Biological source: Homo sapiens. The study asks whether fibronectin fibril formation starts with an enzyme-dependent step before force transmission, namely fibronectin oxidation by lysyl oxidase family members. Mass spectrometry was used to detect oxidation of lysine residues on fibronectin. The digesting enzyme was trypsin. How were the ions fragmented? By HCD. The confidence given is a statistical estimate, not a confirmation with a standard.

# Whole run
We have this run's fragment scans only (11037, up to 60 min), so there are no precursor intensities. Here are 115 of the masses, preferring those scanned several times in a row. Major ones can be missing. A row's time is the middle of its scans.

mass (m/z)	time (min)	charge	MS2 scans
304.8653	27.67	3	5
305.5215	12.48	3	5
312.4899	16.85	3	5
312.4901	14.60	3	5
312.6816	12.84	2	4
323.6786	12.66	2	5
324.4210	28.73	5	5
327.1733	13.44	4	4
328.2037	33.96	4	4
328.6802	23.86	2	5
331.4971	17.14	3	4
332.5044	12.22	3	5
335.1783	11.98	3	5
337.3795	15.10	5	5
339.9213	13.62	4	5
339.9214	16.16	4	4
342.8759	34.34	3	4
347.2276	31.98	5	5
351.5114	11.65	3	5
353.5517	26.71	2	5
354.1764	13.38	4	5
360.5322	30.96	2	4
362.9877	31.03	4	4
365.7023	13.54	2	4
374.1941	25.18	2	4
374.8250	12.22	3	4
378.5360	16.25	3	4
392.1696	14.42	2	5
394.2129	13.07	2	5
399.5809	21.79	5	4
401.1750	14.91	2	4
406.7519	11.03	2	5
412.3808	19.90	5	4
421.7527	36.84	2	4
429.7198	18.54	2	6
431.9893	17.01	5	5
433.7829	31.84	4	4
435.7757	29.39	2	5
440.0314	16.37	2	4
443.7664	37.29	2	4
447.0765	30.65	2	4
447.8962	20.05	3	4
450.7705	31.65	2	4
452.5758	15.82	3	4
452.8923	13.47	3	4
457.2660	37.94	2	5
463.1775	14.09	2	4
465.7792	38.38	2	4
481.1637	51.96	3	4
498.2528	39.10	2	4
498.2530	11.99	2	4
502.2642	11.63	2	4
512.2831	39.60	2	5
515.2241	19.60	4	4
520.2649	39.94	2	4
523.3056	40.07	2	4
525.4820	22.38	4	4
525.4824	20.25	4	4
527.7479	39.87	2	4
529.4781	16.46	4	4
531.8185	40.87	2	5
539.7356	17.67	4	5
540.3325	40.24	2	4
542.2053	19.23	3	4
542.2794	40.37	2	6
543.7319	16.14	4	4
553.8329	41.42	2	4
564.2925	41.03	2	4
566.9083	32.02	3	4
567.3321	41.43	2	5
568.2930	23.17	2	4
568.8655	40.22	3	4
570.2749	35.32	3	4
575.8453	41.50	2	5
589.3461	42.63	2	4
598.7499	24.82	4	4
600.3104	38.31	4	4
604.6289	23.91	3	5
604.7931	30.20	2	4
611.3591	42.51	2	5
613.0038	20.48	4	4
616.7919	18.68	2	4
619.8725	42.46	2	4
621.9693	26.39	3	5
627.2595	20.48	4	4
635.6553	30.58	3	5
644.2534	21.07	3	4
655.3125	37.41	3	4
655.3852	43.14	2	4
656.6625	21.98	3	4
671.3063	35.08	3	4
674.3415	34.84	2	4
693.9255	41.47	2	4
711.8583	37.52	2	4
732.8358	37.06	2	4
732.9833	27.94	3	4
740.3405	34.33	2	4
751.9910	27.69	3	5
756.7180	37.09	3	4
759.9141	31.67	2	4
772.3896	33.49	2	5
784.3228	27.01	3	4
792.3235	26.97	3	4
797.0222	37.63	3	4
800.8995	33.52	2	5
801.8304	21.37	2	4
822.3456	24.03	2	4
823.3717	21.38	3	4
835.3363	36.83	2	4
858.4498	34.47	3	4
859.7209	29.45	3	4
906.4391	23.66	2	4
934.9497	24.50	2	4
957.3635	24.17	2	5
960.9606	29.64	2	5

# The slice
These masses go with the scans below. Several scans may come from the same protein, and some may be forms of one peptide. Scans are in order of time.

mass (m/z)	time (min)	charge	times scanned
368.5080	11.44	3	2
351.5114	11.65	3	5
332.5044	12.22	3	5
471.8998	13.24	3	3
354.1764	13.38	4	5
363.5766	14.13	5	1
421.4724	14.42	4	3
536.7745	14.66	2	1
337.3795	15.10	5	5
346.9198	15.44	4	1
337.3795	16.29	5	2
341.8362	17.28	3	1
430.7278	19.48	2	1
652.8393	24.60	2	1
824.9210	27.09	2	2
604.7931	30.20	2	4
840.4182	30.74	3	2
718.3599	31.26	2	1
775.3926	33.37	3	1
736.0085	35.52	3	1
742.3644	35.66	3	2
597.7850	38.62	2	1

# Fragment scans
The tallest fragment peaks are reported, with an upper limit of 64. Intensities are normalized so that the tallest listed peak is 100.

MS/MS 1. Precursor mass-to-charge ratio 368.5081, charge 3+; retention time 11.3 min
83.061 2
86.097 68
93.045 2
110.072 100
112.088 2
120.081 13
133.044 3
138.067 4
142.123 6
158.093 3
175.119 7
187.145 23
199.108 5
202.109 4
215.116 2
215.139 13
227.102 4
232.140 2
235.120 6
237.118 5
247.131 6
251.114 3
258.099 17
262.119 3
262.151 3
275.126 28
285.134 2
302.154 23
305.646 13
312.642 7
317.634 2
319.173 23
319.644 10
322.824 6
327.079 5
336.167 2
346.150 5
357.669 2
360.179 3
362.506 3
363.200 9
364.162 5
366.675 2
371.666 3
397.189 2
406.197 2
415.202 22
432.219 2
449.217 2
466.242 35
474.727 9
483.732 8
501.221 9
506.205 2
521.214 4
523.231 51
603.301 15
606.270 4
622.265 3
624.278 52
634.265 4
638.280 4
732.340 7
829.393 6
Suggested sequence: HHPEHFSGR
Estimated probability: 99%
From: Fibronectin (FN1, P02751)
Peak assignments: 110.072 [imm H], 112.088 [imm R-NH3], 120.081 [imm F], 138.067 [b2^2], 158.093 [y1-NH3], 175.119 [y1], 199.108 [int(PE-CO)], 215.116 [y2-NH3], 227.102 [int(PE)], 232.140 [y2], 235.120 [int(HP)], 247.131 [a2], 251.114 [b4^2], 275.126 [b2], 285.134 [int(HF)], 302.154 [y5^2], 319.173 [y3], 319.644 [b5^2], 322.824 [y8^3], 346.150 [int(HPE-H2O)], 357.669 [y6-H2O^2], 362.506 [precursor-H2O^3], 364.162 [int(HPE)], 366.675 [y6^2], 406.197 [y7-H2O^2], 415.202 [y7^2], 449.217 [y4-NH3], 466.242 [y4], 474.727 [y8-H2O^2], 483.732 [y8^2], 501.221 [b4], 603.301 [y5], 638.280 [b5], 732.340 [y6], 829.393 [y7]

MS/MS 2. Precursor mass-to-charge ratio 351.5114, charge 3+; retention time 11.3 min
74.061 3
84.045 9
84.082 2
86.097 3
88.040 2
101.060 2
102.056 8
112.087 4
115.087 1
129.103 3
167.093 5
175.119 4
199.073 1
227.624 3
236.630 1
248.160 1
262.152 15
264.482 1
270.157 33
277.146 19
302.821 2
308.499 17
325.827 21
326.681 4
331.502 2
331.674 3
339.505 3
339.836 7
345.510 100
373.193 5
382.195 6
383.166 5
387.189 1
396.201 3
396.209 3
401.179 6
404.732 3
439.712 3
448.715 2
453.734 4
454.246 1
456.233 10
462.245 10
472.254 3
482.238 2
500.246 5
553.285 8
Suggested sequence: EDRVPH(+57.02)SR
Estimated probability: 90%
From: Fibronectin (FN1, P02751)
Peak assignments: 84.045 [imm E-H2O], 88.040 [imm D], 102.056 [a1], 112.087 [imm R-NH3], 175.119 [y1], 262.152 [y2], 270.157 [y6^3], 277.146 [y4^2], 308.499 [y7^3], 326.681 [y5^2], 345.510 [precursor-H2O^3], 383.166 [b3-H2O], 387.189 [b6-H2O^2], 401.179 [b3], 404.732 [y6^2], 439.712 [b7^2], 453.734 [y7-NH3^2], 456.233 [y3], 462.245 [y7^2], 472.254 [a4], 482.238 [b4-H2O], 500.246 [b4], 553.285 [y4]

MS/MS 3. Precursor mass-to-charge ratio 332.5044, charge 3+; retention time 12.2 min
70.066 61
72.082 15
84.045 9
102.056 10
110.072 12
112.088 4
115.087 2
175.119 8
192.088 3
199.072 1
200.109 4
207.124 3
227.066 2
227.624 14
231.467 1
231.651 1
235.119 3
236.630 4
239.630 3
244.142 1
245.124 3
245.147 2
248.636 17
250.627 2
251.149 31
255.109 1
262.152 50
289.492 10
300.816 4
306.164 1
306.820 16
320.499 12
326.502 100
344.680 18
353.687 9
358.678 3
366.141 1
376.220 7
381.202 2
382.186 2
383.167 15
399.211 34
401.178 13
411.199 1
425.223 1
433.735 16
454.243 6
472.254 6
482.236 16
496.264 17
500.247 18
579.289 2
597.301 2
Relative to scan 2, this peptide measures about 57.02 Da lighter. Recurring here: scan 2's b3, b4, y1 and y2. Moved by the same mass, divided by the ion's charge: scan 2's b7^2 to 411.199, y3 to 399.211, y4 to 496.264, y4^2 to 248.636, y6^2 to 376.220.
Suggested sequence: EDRVPHSR
Estimated probability: 99%
From: Fibronectin (FN1, P02751)
Peak assignments: 70.066 [imm P], 72.082 [imm V], 84.045 [imm E-H2O], 102.056 [a1], 110.072 [imm H], 112.088 [imm R-NH3], 175.119 [y1], 192.088 [b3-H2O^2], 200.109 [y3^2], 207.124 [int(PH-CO)], 227.066 [b2-H2O], 235.119 [int(PH)], 239.630 [y4-H2O^2], 244.142 [y2-H2O], 245.124 [y2-NH3], 248.636 [y4^2], 250.627 [b4^2], 251.149 [y6^3], 262.152 [y2], 289.492 [y7^3], 326.502 [precursor-H2O^3], 358.678 [b6-H2O^2], 376.220 [y6^2], 381.202 [y3-H2O], 382.186 [y3-NH3], 383.167 [b3-H2O], 399.211 [y3], 401.178 [b3], 411.199 [b7^2], 425.223 [y7-NH3^2], 433.735 [y7^2], 472.254 [a4], 482.236 [b4-H2O], 496.264 [y4], 500.247 [b4], 579.289 [b5-H2O], 597.301 [b5]

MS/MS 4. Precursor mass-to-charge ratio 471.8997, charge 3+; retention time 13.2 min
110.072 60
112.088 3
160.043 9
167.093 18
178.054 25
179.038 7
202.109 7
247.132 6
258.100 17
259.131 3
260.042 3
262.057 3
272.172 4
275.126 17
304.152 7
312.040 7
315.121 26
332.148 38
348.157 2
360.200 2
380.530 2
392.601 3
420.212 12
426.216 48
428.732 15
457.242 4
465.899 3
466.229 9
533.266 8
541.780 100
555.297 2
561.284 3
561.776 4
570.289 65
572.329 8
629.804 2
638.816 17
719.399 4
Suggested sequence: HH(+57.02)PEHFSGRPR
Estimated probability: 50%
Alternatives: H(+57.02)HPEHFSGRPR - 10%; HHPE(+57.02)HFSGRPR - 10%; HHPEH(+57.02)FSGRPR - 5%; none of these - 25%
The site of the modification is ambiguous.
From: Fibronectin (FN1, P02751), if the peptide is right
Peak assignments, assuming the first: 110.072 [imm H], 112.088 [imm R-NH3], 272.172 [y2], 304.152 [a2], 332.148 [b2], 348.157 [b5^2], 360.200 [y6^2], 426.216 [y10^3], 428.732 [y7^2], 465.899 [precursor-H2O^3], 466.229 [precursor-NH3^3], 533.266 [y9-NH3^2], 541.780 [y9^2], 555.297 [y5-NH3], 572.329 [y5], 638.816 [y10^2], 719.399 [y6]

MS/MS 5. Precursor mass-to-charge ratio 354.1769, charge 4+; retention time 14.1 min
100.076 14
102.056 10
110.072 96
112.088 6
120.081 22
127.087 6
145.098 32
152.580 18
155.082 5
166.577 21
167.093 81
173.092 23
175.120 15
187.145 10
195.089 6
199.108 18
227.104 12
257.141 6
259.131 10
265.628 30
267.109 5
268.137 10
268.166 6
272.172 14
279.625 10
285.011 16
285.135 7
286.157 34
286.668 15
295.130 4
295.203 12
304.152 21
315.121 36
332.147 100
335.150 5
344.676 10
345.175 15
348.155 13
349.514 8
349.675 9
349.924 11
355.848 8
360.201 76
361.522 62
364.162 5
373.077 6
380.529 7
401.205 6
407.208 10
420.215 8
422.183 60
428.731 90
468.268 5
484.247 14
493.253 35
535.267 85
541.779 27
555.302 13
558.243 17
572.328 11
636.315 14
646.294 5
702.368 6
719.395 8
Suggested sequence: H(+57.02)HPEHFSGRPR
Estimated probability: 50%
Alternatives: HH(+57.02)PEHFSGRPR - 20%; (+57.02)-HHPEHFSGRPR - 20%
The site of the modification is ambiguous.
From: Fibronectin (FN1, P02751)
Peak assignments, assuming the first: 102.056 [imm E], 110.072 [imm H], 112.088 [imm R-NH3], 120.081 [imm F], 166.577 [b2^2], 167.093 [a1], 175.120 [y1], 199.108 [int(PE-CO)], 227.104 [int(PE)], 257.141 [int(HF-CO)], 267.109 [int(EH)], 272.172 [y2], 279.625 [b4^2], 285.135 [int(HF)], 286.157 [y7^3], 286.668 [y5^2], 304.152 [a2], 332.147 [b2], 348.155 [b5^2], 349.675 [precursor-H2O^4], 349.924 [precursor-NH3^4], 360.201 [y6^2], 361.522 [y9^3], 364.162 [int(HPE)], 401.205 [a3], 407.208 [y10^3], 420.215 [y7-NH3^2], 428.731 [y7^2], 468.268 [y4-NH3], 484.247 [y8-H2O^2], 493.253 [y8^2], 541.779 [y9^2], 555.302 [y5-NH3], 558.243 [b4], 572.328 [y5], 702.368 [y6-NH3], 719.395 [y6]

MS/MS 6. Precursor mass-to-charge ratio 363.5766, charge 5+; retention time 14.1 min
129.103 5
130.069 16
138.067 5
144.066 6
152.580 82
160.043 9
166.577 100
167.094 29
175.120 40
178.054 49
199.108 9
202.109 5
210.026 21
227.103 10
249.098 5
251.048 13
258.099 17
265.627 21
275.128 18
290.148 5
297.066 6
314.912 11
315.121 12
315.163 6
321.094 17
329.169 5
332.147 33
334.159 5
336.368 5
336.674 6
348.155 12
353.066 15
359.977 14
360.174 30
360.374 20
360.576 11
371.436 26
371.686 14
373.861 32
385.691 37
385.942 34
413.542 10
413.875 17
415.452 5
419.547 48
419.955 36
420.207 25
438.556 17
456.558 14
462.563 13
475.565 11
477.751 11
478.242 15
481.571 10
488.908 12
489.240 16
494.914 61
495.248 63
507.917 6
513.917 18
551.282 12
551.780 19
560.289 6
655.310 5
Suggested sequence: HH(+57.02)PEHFSGRPREDR
Estimated probability: 30%
Alternatives: H(+57.02)HPEHFSGRPREDR - 20%; HHPEH(+57.02)FSGRPREDR - 10%; none of these - 40%
The site of the modification is ambiguous.
From: Fibronectin (FN1, P02751), if the peptide is right
Peak assignments, assuming the first: 166.577 [b2^2], 175.120 [y1], 290.148 [y2], 332.147 [b2], 336.674 [y5^2], 348.155 [b5^2], 359.977 [precursor-H2O^5], 360.174 [precursor-NH3^5], 360.374 [precursor-NH3^5+i], 360.576 [precursor-NH3^5+2i], 373.861 [y9^3], 419.547 [y10^3], 462.563 [y11^3], 477.751 [y8-H2O^2], 478.242 [y8-NH3^2], 494.914 [y12^3], 495.248 [y12^3+i], 551.282 [y9-H2O^2], 551.780 [y9-NH3^2], 560.289 [y9^2], 655.310 [y5-NH3]

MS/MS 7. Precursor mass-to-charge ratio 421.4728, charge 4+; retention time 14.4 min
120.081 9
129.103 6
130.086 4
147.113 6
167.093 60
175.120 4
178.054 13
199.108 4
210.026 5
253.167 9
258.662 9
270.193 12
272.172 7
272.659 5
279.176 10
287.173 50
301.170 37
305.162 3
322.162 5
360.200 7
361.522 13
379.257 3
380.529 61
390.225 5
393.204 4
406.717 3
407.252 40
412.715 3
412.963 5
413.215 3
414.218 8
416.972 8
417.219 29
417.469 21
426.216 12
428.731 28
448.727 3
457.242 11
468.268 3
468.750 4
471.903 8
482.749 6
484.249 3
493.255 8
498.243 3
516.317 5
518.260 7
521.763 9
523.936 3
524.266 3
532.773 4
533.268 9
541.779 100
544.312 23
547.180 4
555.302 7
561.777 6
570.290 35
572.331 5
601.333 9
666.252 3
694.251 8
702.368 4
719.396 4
Suggested sequence: IRHH(+57.02)PEHFSGRPR
Estimated probability: 40%
Alternatives: IRHHPE(+57.02)HFSGRPR - 25%; IRHHPEH(+57.02)FSGRPR - 5%; none of these - 30%
The site of the modification is ambiguous.
From: Fibronectin (FN1, P02751), if the peptide is right
Peak assignments, assuming the first: 120.081 [imm F], 175.120 [y1], 253.167 [b2-NH3], 270.193 [b2], 272.172 [y2], 301.170 [b4^2], 360.200 [y6^2], 361.522 [y9^3], 379.257 [a3], 390.225 [b3-NH3], 393.204 [y12^4], 407.252 [b3], 414.218 [b6^2], 416.972 [precursor-H2O^4], 417.219 [precursor-NH3^4], 417.469 [precursor-NH3^4+i], 426.216 [y10^3], 428.731 [y7^2], 468.268 [y4-NH3], 471.903 [y11^3], 482.749 [b7^2], 484.249 [y8-H2O^2], 493.255 [y8^2], 523.936 [y12^3], 524.266 [y12^3+i], 532.773 [y9-H2O^2], 533.268 [y9-NH3^2], 541.779 [y9^2], 555.302 [y5-NH3], 572.331 [y5], 601.333 [b4], 702.368 [y6-NH3], 719.396 [y6]

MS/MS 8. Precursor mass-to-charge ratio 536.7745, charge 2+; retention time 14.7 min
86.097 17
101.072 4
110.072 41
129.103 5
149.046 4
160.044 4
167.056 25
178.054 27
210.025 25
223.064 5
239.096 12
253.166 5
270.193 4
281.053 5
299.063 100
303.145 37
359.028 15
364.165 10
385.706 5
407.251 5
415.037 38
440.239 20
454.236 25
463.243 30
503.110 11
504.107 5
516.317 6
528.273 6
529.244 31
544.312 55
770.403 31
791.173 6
Suggested sequence: IRHHPEHF
Estimated probability: 98%
From: Fibronectin (FN1, P02751)
Peak assignments: 86.097 [imm L/I], 110.072 [imm H], 253.166 [b2-NH3], 270.193 [b2], 303.145 [y2], 385.706 [b6^2], 407.251 [b3], 454.236 [b7^2], 516.317 [a4], 529.244 [y4], 544.312 [b4], 770.403 [b6]

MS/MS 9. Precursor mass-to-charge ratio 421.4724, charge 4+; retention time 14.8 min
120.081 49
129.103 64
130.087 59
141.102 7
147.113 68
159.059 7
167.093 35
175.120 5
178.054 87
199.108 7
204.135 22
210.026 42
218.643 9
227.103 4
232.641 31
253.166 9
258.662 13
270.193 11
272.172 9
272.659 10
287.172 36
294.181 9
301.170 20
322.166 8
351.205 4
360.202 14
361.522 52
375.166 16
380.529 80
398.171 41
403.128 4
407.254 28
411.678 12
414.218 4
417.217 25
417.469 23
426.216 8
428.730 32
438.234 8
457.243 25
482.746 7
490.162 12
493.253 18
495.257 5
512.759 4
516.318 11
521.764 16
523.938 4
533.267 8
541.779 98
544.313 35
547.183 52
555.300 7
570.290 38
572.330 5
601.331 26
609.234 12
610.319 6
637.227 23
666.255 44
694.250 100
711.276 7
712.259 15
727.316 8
Suggested sequence: IRHH(+57.02)PEHFSGRPR
Estimated probability: 45%
Alternatives: IRH(+57.02)HPEHFSGRPR - 10%; IRHHPEH(+57.02)FSGRPR - 5%; IRHHPE(+57.02)HFSGRPR - 5%; none of these - 35%
The site of the modification is ambiguous.
From: Fibronectin (FN1, P02751), if the peptide is right
Peak assignments, assuming the first: 120.081 [imm F], 175.120 [y1], 253.166 [b2-NH3], 270.193 [b2], 272.172 [y2], 301.170 [b4^2], 322.166 [b7^3], 360.202 [y6^2], 361.522 [y9^3], 407.254 [b3], 414.218 [b6^2], 417.217 [precursor-NH3^4], 417.469 [precursor-NH3^4+i], 426.216 [y10^3], 428.730 [y7^2], 482.746 [b7^2], 493.253 [y8^2], 523.938 [y12^3], 533.267 [y9-NH3^2], 541.779 [y9^2], 555.300 [y5-NH3], 572.330 [y5], 601.331 [b4]

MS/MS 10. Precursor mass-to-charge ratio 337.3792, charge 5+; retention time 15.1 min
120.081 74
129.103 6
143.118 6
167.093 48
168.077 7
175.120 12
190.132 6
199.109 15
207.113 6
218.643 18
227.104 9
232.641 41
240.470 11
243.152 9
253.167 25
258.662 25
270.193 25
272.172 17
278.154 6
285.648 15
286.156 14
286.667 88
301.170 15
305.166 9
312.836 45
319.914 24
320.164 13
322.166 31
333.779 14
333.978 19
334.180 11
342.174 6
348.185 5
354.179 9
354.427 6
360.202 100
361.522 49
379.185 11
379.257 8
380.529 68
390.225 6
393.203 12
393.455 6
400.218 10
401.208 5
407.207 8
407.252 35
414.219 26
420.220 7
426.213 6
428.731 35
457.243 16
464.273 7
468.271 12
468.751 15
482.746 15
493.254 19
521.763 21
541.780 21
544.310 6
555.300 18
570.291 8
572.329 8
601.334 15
Suggested sequence: IRHH(+57.02)PEHFSGRPR
Estimated probability: 45%
Alternatives: IRH(+57.02)HPEHFSGRPR - 20%; (+57.02)-IRHHPEHFSGRPR - 5%; none of these - 30%
The site of the modification is ambiguous.
From: Fibronectin (FN1, P02751), if the peptide is right
Peak assignments, assuming the first: 120.081 [imm F], 175.120 [y1], 199.109 [int(PE-CO)], 227.104 [int(PE)], 240.470 [y6^3], 243.152 [y4^2], 253.167 [b2-NH3], 270.193 [b2], 272.172 [y2], 278.154 [y5-NH3^2], 286.156 [y7^3], 286.667 [y5^2], 301.170 [b4^2], 322.166 [b7^3], 333.779 [precursor-H2O^5], 333.978 [precursor-NH3^5], 334.180 [precursor-NH3^5+i], 360.202 [y6^2], 361.522 [y9^3], 379.257 [a3], 390.225 [b3-NH3], 407.252 [b3], 414.219 [b6^2], 420.220 [y7-NH3^2], 426.213 [y10^3], 428.731 [y7^2], 468.271 [y4-NH3], 482.746 [b7^2], 493.254 [y8^2], 541.780 [y9^2], 555.300 [y5-NH3], 572.329 [y5], 601.334 [b4]

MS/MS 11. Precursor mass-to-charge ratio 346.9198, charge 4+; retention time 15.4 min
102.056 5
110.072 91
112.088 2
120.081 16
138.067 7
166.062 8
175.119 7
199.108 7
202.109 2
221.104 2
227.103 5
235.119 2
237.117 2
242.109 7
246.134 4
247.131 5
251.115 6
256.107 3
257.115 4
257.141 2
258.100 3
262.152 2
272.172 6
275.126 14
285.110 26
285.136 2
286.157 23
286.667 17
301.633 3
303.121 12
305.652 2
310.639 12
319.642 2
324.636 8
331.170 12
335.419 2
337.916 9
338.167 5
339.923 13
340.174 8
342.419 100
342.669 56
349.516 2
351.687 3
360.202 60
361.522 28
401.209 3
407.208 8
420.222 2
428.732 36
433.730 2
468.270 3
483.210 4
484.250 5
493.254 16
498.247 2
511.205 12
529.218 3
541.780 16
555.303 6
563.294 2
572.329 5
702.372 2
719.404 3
Suggested sequence: (+27.99)-HHPEHFSGRPR
Estimated probability: 90%
From: Fibronectin (FN1, P02751)
Peak assignments: 102.056 [imm E], 110.072 [imm H], 112.088 [imm R-NH3], 120.081 [imm F], 138.067 [a1], 166.062 [b1], 175.119 [y1], 199.108 [int(PE-CO)], 227.103 [int(PE)], 235.119 [int(HP)], 247.131 [y8^4], 256.107 [b4-H2O^2], 257.141 [int(HF-CO)], 272.172 [y2], 275.126 [a2], 285.110 [b2-H2O], 285.136 [int(HF)], 286.157 [y7^3], 286.667 [y5^2], 303.121 [b2], 324.636 [b5-H2O^2], 342.419 [precursor-H2O^4], 342.669 [precursor-H2O^4+i], 351.687 [y6-NH3^2], 360.202 [y6^2], 361.522 [y9^3], 407.208 [y10^3], 420.222 [y7-NH3^2], 428.732 [y7^2], 468.270 [y4-NH3], 484.250 [y8-H2O^2], 493.254 [y8^2], 511.205 [b4-H2O], 529.218 [b4], 541.780 [y9^2], 555.303 [y5-NH3], 572.329 [y5], 702.372 [y6-NH3], 719.404 [y6]

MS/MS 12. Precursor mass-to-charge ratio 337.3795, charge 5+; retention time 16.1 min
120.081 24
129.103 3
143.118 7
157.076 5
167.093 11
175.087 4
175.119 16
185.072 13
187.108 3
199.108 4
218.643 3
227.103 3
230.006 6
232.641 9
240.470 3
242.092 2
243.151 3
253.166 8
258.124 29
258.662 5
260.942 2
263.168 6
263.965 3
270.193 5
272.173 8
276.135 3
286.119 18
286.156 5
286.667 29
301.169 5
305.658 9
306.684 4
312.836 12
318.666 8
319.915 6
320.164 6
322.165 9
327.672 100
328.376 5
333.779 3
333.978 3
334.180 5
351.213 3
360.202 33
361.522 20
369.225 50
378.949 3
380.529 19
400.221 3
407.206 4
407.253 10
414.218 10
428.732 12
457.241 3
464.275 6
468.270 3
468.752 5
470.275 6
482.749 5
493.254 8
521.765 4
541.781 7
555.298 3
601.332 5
Suggested sequence: IRH(+57.02)HPEHFSGRPR
Estimated probability: 45%
Alternatives: IRHH(+57.02)PEHFSGRPR - 20%; (+57.02)-IRHHPEHFSGRPR - 5%; none of these - 30%
The site of the modification is ambiguous.
From: Fibronectin (FN1, P02751), if the peptide is right
Peak assignments, assuming the first: 120.081 [imm F], 175.119 [y1], 232.641 [b3^2], 240.470 [y6^3], 243.151 [y4^2], 253.166 [b2-NH3], 270.193 [b2], 272.173 [y2], 286.156 [y7^3], 286.667 [y5^2], 301.169 [b4^2], 322.165 [b7^3], 333.779 [precursor-H2O^5], 333.978 [precursor-NH3^5], 334.180 [precursor-NH3^5+i], 360.202 [y6^2], 361.522 [y9^3], 407.206 [y10^3], 414.218 [b6^2], 428.732 [y7^2], 464.275 [b3], 468.270 [y4-NH3], 482.749 [b7^2], 493.254 [y8^2], 541.781 [y9^2], 555.298 [y5-NH3], 601.332 [b4]

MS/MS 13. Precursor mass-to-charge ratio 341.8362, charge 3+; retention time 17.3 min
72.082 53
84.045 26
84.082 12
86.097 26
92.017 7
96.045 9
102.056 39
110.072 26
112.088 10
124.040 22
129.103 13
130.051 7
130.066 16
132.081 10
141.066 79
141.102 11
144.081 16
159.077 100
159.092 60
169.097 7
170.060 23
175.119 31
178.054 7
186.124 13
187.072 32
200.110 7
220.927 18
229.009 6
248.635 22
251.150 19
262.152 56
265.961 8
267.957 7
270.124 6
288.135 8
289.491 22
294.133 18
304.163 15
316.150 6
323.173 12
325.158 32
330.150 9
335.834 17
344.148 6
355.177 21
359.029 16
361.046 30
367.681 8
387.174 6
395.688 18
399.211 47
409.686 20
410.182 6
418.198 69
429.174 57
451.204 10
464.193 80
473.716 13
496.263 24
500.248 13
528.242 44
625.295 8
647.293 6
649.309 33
Compared with scan 3, this peptide measures about 28.00 Da heavier. Recurring here: scan 3's y1, y2, y3, y3^2, y4, y4^2, y6^3 and y7^3. Moved by the same mass: scan 3's b3 to 429.174, b4 to 528.242, b5 to 625.295.
Suggested sequence: (+27.99)-EDRVPHSR
Estimated probability: 75%
Alternatives: none of these - 25%
From: Fibronectin (FN1, P02751), if the peptide is right
Peak assignments: 72.082 [imm V], 84.045 [imm E-H2O], 102.056 [imm E], 110.072 [imm H], 112.088 [imm R-NH3], 130.051 [a1], 175.119 [y1], 200.110 [y3^2], 248.635 [y4^2], 251.150 [y6^3], 262.152 [y2], 289.491 [y7^3], 335.834 [precursor-H2O^3], 399.211 [y3], 429.174 [b3], 496.263 [y4], 500.248 [a4], 528.242 [b4], 625.295 [b5]

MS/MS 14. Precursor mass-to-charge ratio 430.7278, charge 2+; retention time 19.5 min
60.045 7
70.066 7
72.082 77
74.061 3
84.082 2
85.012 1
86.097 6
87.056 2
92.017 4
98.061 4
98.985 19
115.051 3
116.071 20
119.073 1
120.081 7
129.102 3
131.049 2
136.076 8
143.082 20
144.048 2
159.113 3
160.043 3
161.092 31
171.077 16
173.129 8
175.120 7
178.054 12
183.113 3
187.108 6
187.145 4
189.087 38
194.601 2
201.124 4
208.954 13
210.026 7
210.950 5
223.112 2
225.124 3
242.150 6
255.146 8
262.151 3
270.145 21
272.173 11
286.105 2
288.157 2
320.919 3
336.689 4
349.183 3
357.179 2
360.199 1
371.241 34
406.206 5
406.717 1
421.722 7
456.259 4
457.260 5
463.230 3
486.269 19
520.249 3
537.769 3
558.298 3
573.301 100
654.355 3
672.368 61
Suggested sequence: STVSDVPR
Estimated probability: 99%
From: Fibronectin (FN1, P02751)
Peak assignments: 60.045 [a1], 70.066 [imm P], 72.082 [imm V], 74.061 [imm T], 159.113 [int(VS-CO)], 161.092 [a2], 171.077 [b2-H2O], 173.129 [int(TV-CO)], 175.120 [y1], 183.113 [int(TV-H2O)], 187.108 [int(VS)], 189.087 [b2], 201.124 [int(TV)], 255.146 [y2-NH3], 270.145 [b3-H2O], 272.173 [y2], 288.157 [b3], 336.689 [y6^2], 357.179 [b4-H2O], 371.241 [y3], 421.722 [precursor-H2O^2], 486.269 [y4], 573.301 [y5], 654.355 [y6-H2O], 672.368 [y6]

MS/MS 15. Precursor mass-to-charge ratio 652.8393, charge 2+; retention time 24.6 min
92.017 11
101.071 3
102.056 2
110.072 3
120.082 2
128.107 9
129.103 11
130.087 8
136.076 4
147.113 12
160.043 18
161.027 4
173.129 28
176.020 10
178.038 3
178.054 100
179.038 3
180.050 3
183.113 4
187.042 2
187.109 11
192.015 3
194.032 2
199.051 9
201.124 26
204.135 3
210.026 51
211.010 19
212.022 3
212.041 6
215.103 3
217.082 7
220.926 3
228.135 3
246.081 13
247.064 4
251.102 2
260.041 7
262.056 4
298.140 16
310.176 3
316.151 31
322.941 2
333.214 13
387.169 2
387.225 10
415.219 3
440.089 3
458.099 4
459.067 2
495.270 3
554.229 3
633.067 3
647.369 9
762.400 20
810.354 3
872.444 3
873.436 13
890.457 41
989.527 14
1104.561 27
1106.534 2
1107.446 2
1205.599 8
Suggested sequence: VTDVQDNSISVK
Estimated probability: 99%
From: Fibronectin (FN1, P02751)
Peak assignments: 101.071 [imm Q], 129.103 [y1-H2O], 130.087 [y1-NH3], 147.113 [y1], 173.129 [a2], 183.113 [b2-H2O], 187.109 [int(SV)], 201.124 [b2], 215.103 [int(DV)], 217.082 [int(TD)], 228.135 [int(VQ)], 298.140 [b3-H2O], 316.151 [b3], 333.214 [y3], 387.225 [a4], 415.219 [b4], 495.270 [y9^2], 647.369 [y6], 762.400 [y7], 872.444 [y8-H2O], 873.436 [y8-NH3], 890.457 [y8], 989.527 [y9], 1104.561 [y10], 1205.599 [y11]

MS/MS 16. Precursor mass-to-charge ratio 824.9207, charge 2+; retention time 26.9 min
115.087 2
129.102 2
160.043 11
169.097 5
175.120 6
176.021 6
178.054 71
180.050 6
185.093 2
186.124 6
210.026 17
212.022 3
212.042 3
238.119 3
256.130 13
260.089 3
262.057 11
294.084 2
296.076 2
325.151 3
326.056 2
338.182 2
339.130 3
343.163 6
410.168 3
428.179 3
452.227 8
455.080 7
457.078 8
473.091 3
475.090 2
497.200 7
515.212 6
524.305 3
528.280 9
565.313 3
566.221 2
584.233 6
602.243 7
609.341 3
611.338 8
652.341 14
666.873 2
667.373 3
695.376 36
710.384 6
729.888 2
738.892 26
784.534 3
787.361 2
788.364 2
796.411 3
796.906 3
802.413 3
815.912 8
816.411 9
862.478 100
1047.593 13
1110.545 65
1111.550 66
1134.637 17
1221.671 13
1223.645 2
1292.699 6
Suggested sequence: GDSPASSK(+57.02)PISINYR
Estimated probability: 90%
From: Fibronectin (FN1, P02751)
Peak assignments: 169.097 [int(PA)], 175.120 [y1], 185.093 [int(SP)], 238.119 [int(SPA-H2O)], 256.130 [int(SPA)], 260.089 [b3], 338.182 [y2], 339.130 [b4-H2O], 343.163 [int(SPAS)], 410.168 [b5-H2O], 428.179 [b5], 452.227 [y3], 497.200 [b6-H2O], 515.212 [b6], 524.305 [y8^2], 528.280 [int(PASSK(+57.02))], 565.313 [y4], 584.233 [b7-H2O], 602.243 [b7], 611.338 [y10^2], 652.341 [y5], 695.376 [y12^2], 729.888 [y13-H2O^2], 738.892 [y13^2], 787.361 [b8], 796.411 [y14^2], 796.906 [y14^2+i], 815.912 [precursor-H2O^2], 816.411 [precursor-NH3^2], 862.478 [y7], 1047.593 [y8], 1134.637 [y9], 1221.671 [y10], 1292.699 [y11]

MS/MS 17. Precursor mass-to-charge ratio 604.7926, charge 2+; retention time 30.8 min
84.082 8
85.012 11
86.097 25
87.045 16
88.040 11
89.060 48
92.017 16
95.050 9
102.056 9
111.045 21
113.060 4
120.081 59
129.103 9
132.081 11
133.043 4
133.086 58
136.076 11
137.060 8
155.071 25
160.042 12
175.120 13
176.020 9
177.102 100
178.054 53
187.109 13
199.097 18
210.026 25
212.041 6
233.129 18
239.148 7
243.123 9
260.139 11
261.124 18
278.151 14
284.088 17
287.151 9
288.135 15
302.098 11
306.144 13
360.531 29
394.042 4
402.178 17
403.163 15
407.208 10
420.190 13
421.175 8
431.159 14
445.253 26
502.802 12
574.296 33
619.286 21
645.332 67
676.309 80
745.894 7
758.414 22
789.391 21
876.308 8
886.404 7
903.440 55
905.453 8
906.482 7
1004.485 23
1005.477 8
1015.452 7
Suggested sequence: (+57.02)-FTNIGPDTMR
Estimated probability: 85%
Alternatives: none of these - 15%
From: Fibronectin (FN1, P02751)
Peak assignments: 86.097 [imm L/I], 88.040 [imm D], 120.081 [imm F], 175.120 [y1], 177.102 [a1], 278.151 [a2], 288.135 [b2-H2O], 306.144 [b2], 402.178 [b3-H2O], 403.163 [b3-NH3], 407.208 [y3], 420.190 [b3], 619.286 [y5], 676.309 [y6], 789.391 [y7], 886.404 [b8-NH3], 903.440 [y8], 1004.485 [y9]

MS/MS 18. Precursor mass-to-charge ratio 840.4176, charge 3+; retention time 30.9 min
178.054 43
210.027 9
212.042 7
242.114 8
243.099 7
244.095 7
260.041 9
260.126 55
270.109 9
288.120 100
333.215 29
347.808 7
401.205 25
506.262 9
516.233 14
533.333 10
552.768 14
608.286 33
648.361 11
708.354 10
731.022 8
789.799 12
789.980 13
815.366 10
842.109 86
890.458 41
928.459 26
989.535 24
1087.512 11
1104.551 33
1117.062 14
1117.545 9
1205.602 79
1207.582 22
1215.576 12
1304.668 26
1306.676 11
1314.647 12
Suggested sequence: (+57.02)-TEIDKPSQMQVTDVQDNSISVK
Estimated probability: 45%
Alternatives: TE(+57.02)IDKPSQMQVTDVQDNSISVK - 25%; none of these - 30%
The site of the modification is ambiguous.
From: Fibronectin (FN1, P02751), if the peptide is right
Peak assignments, assuming the first: 244.095 [int(QD)], 260.126 [a2], 270.109 [b2-H2O], 288.120 [b2], 333.215 [y3], 401.205 [b3], 516.233 [b4], 533.333 [y5], 608.286 [b10^2], 708.354 [b12^2], 890.458 [y8], 989.535 [y9], 1087.512 [b9], 1104.551 [y10], 1205.602 [y11], 1215.576 [b10], 1304.668 [y12], 1314.647 [b11]

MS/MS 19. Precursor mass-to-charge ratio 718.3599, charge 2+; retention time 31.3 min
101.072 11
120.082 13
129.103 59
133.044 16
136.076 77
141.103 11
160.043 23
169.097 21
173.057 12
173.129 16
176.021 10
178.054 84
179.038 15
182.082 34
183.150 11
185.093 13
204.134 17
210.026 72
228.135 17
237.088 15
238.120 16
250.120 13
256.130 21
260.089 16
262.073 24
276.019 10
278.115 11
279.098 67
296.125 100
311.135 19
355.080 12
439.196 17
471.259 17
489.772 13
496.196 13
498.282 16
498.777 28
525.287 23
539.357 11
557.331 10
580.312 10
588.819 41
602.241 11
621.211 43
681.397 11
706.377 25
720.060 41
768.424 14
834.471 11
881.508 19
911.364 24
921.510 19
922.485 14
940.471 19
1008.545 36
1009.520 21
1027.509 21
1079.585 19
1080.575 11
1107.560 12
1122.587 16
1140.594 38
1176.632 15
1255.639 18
Compared with scan 16, the neutral mass is about 213.12 Da lighter. Recurring here: that scan's b3 and b7. Shifted by that mass, divided by the ion's charge: scan 16's y8 to 834.471 (y7 here), y9 to 921.510 (y8 here), y10 to 1008.545 (y9 here), y11 to 1079.585 (y10 here), y12^2 to 588.819 (y11^2 here).
Suggested sequence: GDSPASSKPISINY
Estimated probability: 99%
From: Fibronectin (FN1, P02751)
Peak assignments: 136.076 [imm Y], 173.057 [b2], 182.082 [y1], 238.120 [int(SPA-H2O)], 256.130 [int(SPA)], 260.089 [b3], 278.115 [y2-H2O], 279.098 [y2-NH3], 296.125 [y2], 471.259 [int(PASSK)], 580.312 [y11-NH3^2], 588.819 [y11^2], 602.241 [b7], 706.377 [y6], 834.471 [y7], 921.510 [y8], 940.471 [b10], 1008.545 [y9], 1027.509 [b11], 1079.585 [y10], 1122.587 [b12-H2O], 1140.594 [b12], 1176.632 [y11]

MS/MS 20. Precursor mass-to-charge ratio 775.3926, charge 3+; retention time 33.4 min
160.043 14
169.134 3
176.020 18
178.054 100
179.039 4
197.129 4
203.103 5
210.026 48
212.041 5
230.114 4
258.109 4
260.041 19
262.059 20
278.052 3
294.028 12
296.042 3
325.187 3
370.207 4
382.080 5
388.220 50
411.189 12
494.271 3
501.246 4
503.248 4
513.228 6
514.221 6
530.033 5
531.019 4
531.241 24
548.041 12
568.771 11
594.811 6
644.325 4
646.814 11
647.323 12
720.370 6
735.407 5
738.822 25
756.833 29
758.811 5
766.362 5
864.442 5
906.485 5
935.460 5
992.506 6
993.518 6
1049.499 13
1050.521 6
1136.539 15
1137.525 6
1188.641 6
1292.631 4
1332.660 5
Suggested sequence: RITYGETGGNSPVQEFTVPGSK
Estimated probability: 90%
From: Fibronectin (FN1, P02751)
Peak assignments: 325.187 [int(PVQ)], 370.207 [y4-H2O], 388.220 [y4], 568.771 [b11^2], 594.811 [y11^2], 720.370 [b6], 735.407 [y7], 864.442 [y8], 935.460 [b9], 992.506 [y9], 993.518 [y9+i], 1049.499 [b10], 1136.539 [b11], 1188.641 [y11], 1332.660 [b13]

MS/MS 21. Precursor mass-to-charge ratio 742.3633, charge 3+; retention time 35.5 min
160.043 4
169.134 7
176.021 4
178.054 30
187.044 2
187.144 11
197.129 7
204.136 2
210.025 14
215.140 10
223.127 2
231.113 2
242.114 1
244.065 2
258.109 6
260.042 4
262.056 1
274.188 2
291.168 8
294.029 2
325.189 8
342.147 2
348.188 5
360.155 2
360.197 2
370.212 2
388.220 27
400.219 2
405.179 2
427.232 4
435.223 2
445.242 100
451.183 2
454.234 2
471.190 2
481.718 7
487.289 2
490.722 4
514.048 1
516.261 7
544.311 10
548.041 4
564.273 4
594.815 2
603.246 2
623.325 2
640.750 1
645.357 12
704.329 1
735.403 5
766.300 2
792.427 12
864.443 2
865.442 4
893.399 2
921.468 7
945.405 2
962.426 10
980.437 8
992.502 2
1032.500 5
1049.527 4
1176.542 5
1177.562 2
Suggested sequence: no peptide assigned

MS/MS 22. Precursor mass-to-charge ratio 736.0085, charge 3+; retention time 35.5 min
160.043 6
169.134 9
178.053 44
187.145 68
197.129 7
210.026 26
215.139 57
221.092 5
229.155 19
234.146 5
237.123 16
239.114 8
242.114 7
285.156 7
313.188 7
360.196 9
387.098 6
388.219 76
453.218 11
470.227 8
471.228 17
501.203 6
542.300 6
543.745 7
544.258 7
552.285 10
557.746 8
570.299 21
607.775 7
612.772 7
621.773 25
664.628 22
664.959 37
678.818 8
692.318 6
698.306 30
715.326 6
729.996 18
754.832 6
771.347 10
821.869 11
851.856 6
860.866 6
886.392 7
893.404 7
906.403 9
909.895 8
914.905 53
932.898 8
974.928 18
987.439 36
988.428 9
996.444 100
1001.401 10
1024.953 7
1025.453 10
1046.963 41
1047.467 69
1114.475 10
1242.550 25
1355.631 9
Suggested sequence: ITYGETGGNSPVQEFTVPGSK with a potassium ion in place of a proton (+37.956 Da) (unlocalised)
Estimated probability: 40%
Alternatives: none of these - 60%
From: Fibronectin (FN1, P02751), if the peptide is right
Peak assignments: 187.145 [a2], 197.129 [b2-H2O], 215.139 [b2], 221.092 [int(YG)], 234.146 [y2], 242.114 [int(PGS)], 360.196 [b3-H2O], 388.219 [y4], 664.628 [y19^3], 664.959 [y19^3+i], 729.996 [precursor-H2O^3], 771.347 [y15^2], 821.869 [y16^2], 886.392 [y17^2], 893.404 [b9], 906.403 [y18-NH3^2], 914.905 [y18^2], 987.439 [y19-H2O^2], 996.444 [y19^2], 1046.963 [y20^2], 1047.467 [y20^2+i]

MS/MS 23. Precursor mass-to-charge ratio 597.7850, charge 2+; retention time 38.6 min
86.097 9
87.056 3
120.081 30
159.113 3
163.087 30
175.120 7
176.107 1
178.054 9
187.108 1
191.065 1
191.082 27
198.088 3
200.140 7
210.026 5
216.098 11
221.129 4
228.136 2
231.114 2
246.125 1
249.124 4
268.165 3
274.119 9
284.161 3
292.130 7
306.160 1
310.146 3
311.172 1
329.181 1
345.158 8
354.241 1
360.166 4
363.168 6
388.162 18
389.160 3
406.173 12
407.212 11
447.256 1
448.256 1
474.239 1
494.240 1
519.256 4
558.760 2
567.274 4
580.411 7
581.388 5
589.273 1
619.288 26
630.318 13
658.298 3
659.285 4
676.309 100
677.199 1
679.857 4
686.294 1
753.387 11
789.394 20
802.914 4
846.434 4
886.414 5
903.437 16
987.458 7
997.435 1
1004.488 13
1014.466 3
Relative to scan 17, the neutral mass is about 14.02 Da lighter. The peaks in common include that scan's y1, y3, y5, y6, y7, y8 and y9. Shifted by that mass: that scan's b2 to 292.130, b3 to 406.173.
Suggested sequence: (+43.01)-FTNIGPDTMR
Estimated probability: 90%
From: Fibronectin (FN1, P02751)
Peak assignments: 86.097 [imm L/I], 87.056 [imm N], 120.081 [imm F], 163.087 [a1], 175.120 [y1], 191.082 [b1], 198.088 [int(TN-H2O)], 200.140 [int(NI-CO)], 216.098 [int(TN)], 228.136 [int(NI)], 268.165 [int(IGP)], 274.119 [b2-H2O], 292.130 [b2], 306.160 [y2], 310.146 [y5^2], 311.172 [int(TNI-H2O)], 329.181 [int(TNI)], 388.162 [b3-H2O], 406.173 [b3], 407.212 [y3], 519.256 [b4], 589.273 [precursor-NH3^2], 619.288 [y5], 658.298 [y6-H2O], 659.285 [y6-NH3], 676.309 [y6], 789.394 [y7], 886.414 [y8-NH3], 903.437 [y8], 987.458 [y9-NH3], 1004.488 [y9]

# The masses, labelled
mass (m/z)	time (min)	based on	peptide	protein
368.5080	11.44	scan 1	HHPEHFSGR	FN1
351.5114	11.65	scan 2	EDRVPH(+57.02)SR	FN1
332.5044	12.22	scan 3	EDRVPHSR	FN1
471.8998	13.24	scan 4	HH(+57.02)PEHFSGRPR (only a guess)	FN1, if the peptide is right
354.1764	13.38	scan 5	H(+57.02)HPEHFSGRPR (site uncertain)	FN1
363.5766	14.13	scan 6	HH(+57.02)PEHFSGRPREDR (only a guess)	FN1, if the peptide is right
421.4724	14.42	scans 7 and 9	IRHH(+57.02)PEHFSGRPR (only a guess)	FN1, if the peptide is right
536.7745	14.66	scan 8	IRHHPEHF	FN1
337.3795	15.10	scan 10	IRHH(+57.02)PEHFSGRPR (only a guess)	FN1, if the peptide is right
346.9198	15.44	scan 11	(+27.99)-HHPEHFSGRPR	FN1
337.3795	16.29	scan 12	IRH(+57.02)HPEHFSGRPR (only a guess)	FN1, if the peptide is right
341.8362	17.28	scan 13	(+27.99)-EDRVPHSR (uncertain)	FN1, if the peptide is right
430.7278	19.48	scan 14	STVSDVPR	FN1
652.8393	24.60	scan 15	VTDVQDNSISVK	FN1
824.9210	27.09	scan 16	GDSPASSK(+57.02)PISINYR	FN1
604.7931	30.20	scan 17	(+57.02)-FTNIGPDTMR	FN1
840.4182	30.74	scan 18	(+57.02)-TEIDKPSQMQVTDVQDNSISVK (only a guess)	FN1, if the peptide is right
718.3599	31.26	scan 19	GDSPASSKPISINY	FN1
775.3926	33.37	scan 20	RITYGETGGNSPVQEFTVPGSK	FN1
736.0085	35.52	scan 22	ITYGETGGNSPVQEFTVPGSK with a potassium ion in place of a proton (+37.956 Da); the site is not settled (only a guess)	FN1, if the peptide is right
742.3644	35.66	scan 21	unassigned	-
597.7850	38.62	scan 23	(+43.01)-FTNIGPDTMR	FN1

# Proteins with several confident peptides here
- Scans 1, 2, 3, 5, 8, 11, 14, 15, 16, 17, 19, 20 and 23: 10 peptides of Fibronectin (FN1, P02751). These scans cover residues 1366-1375, 1481-1501, 1536-1543, 1570-1591, 1616-1630 and 1641-1652 of its 2477 residues. Scans 4, 6, 7, 9, 10, 12, 13, 18 and 22 may belong here too.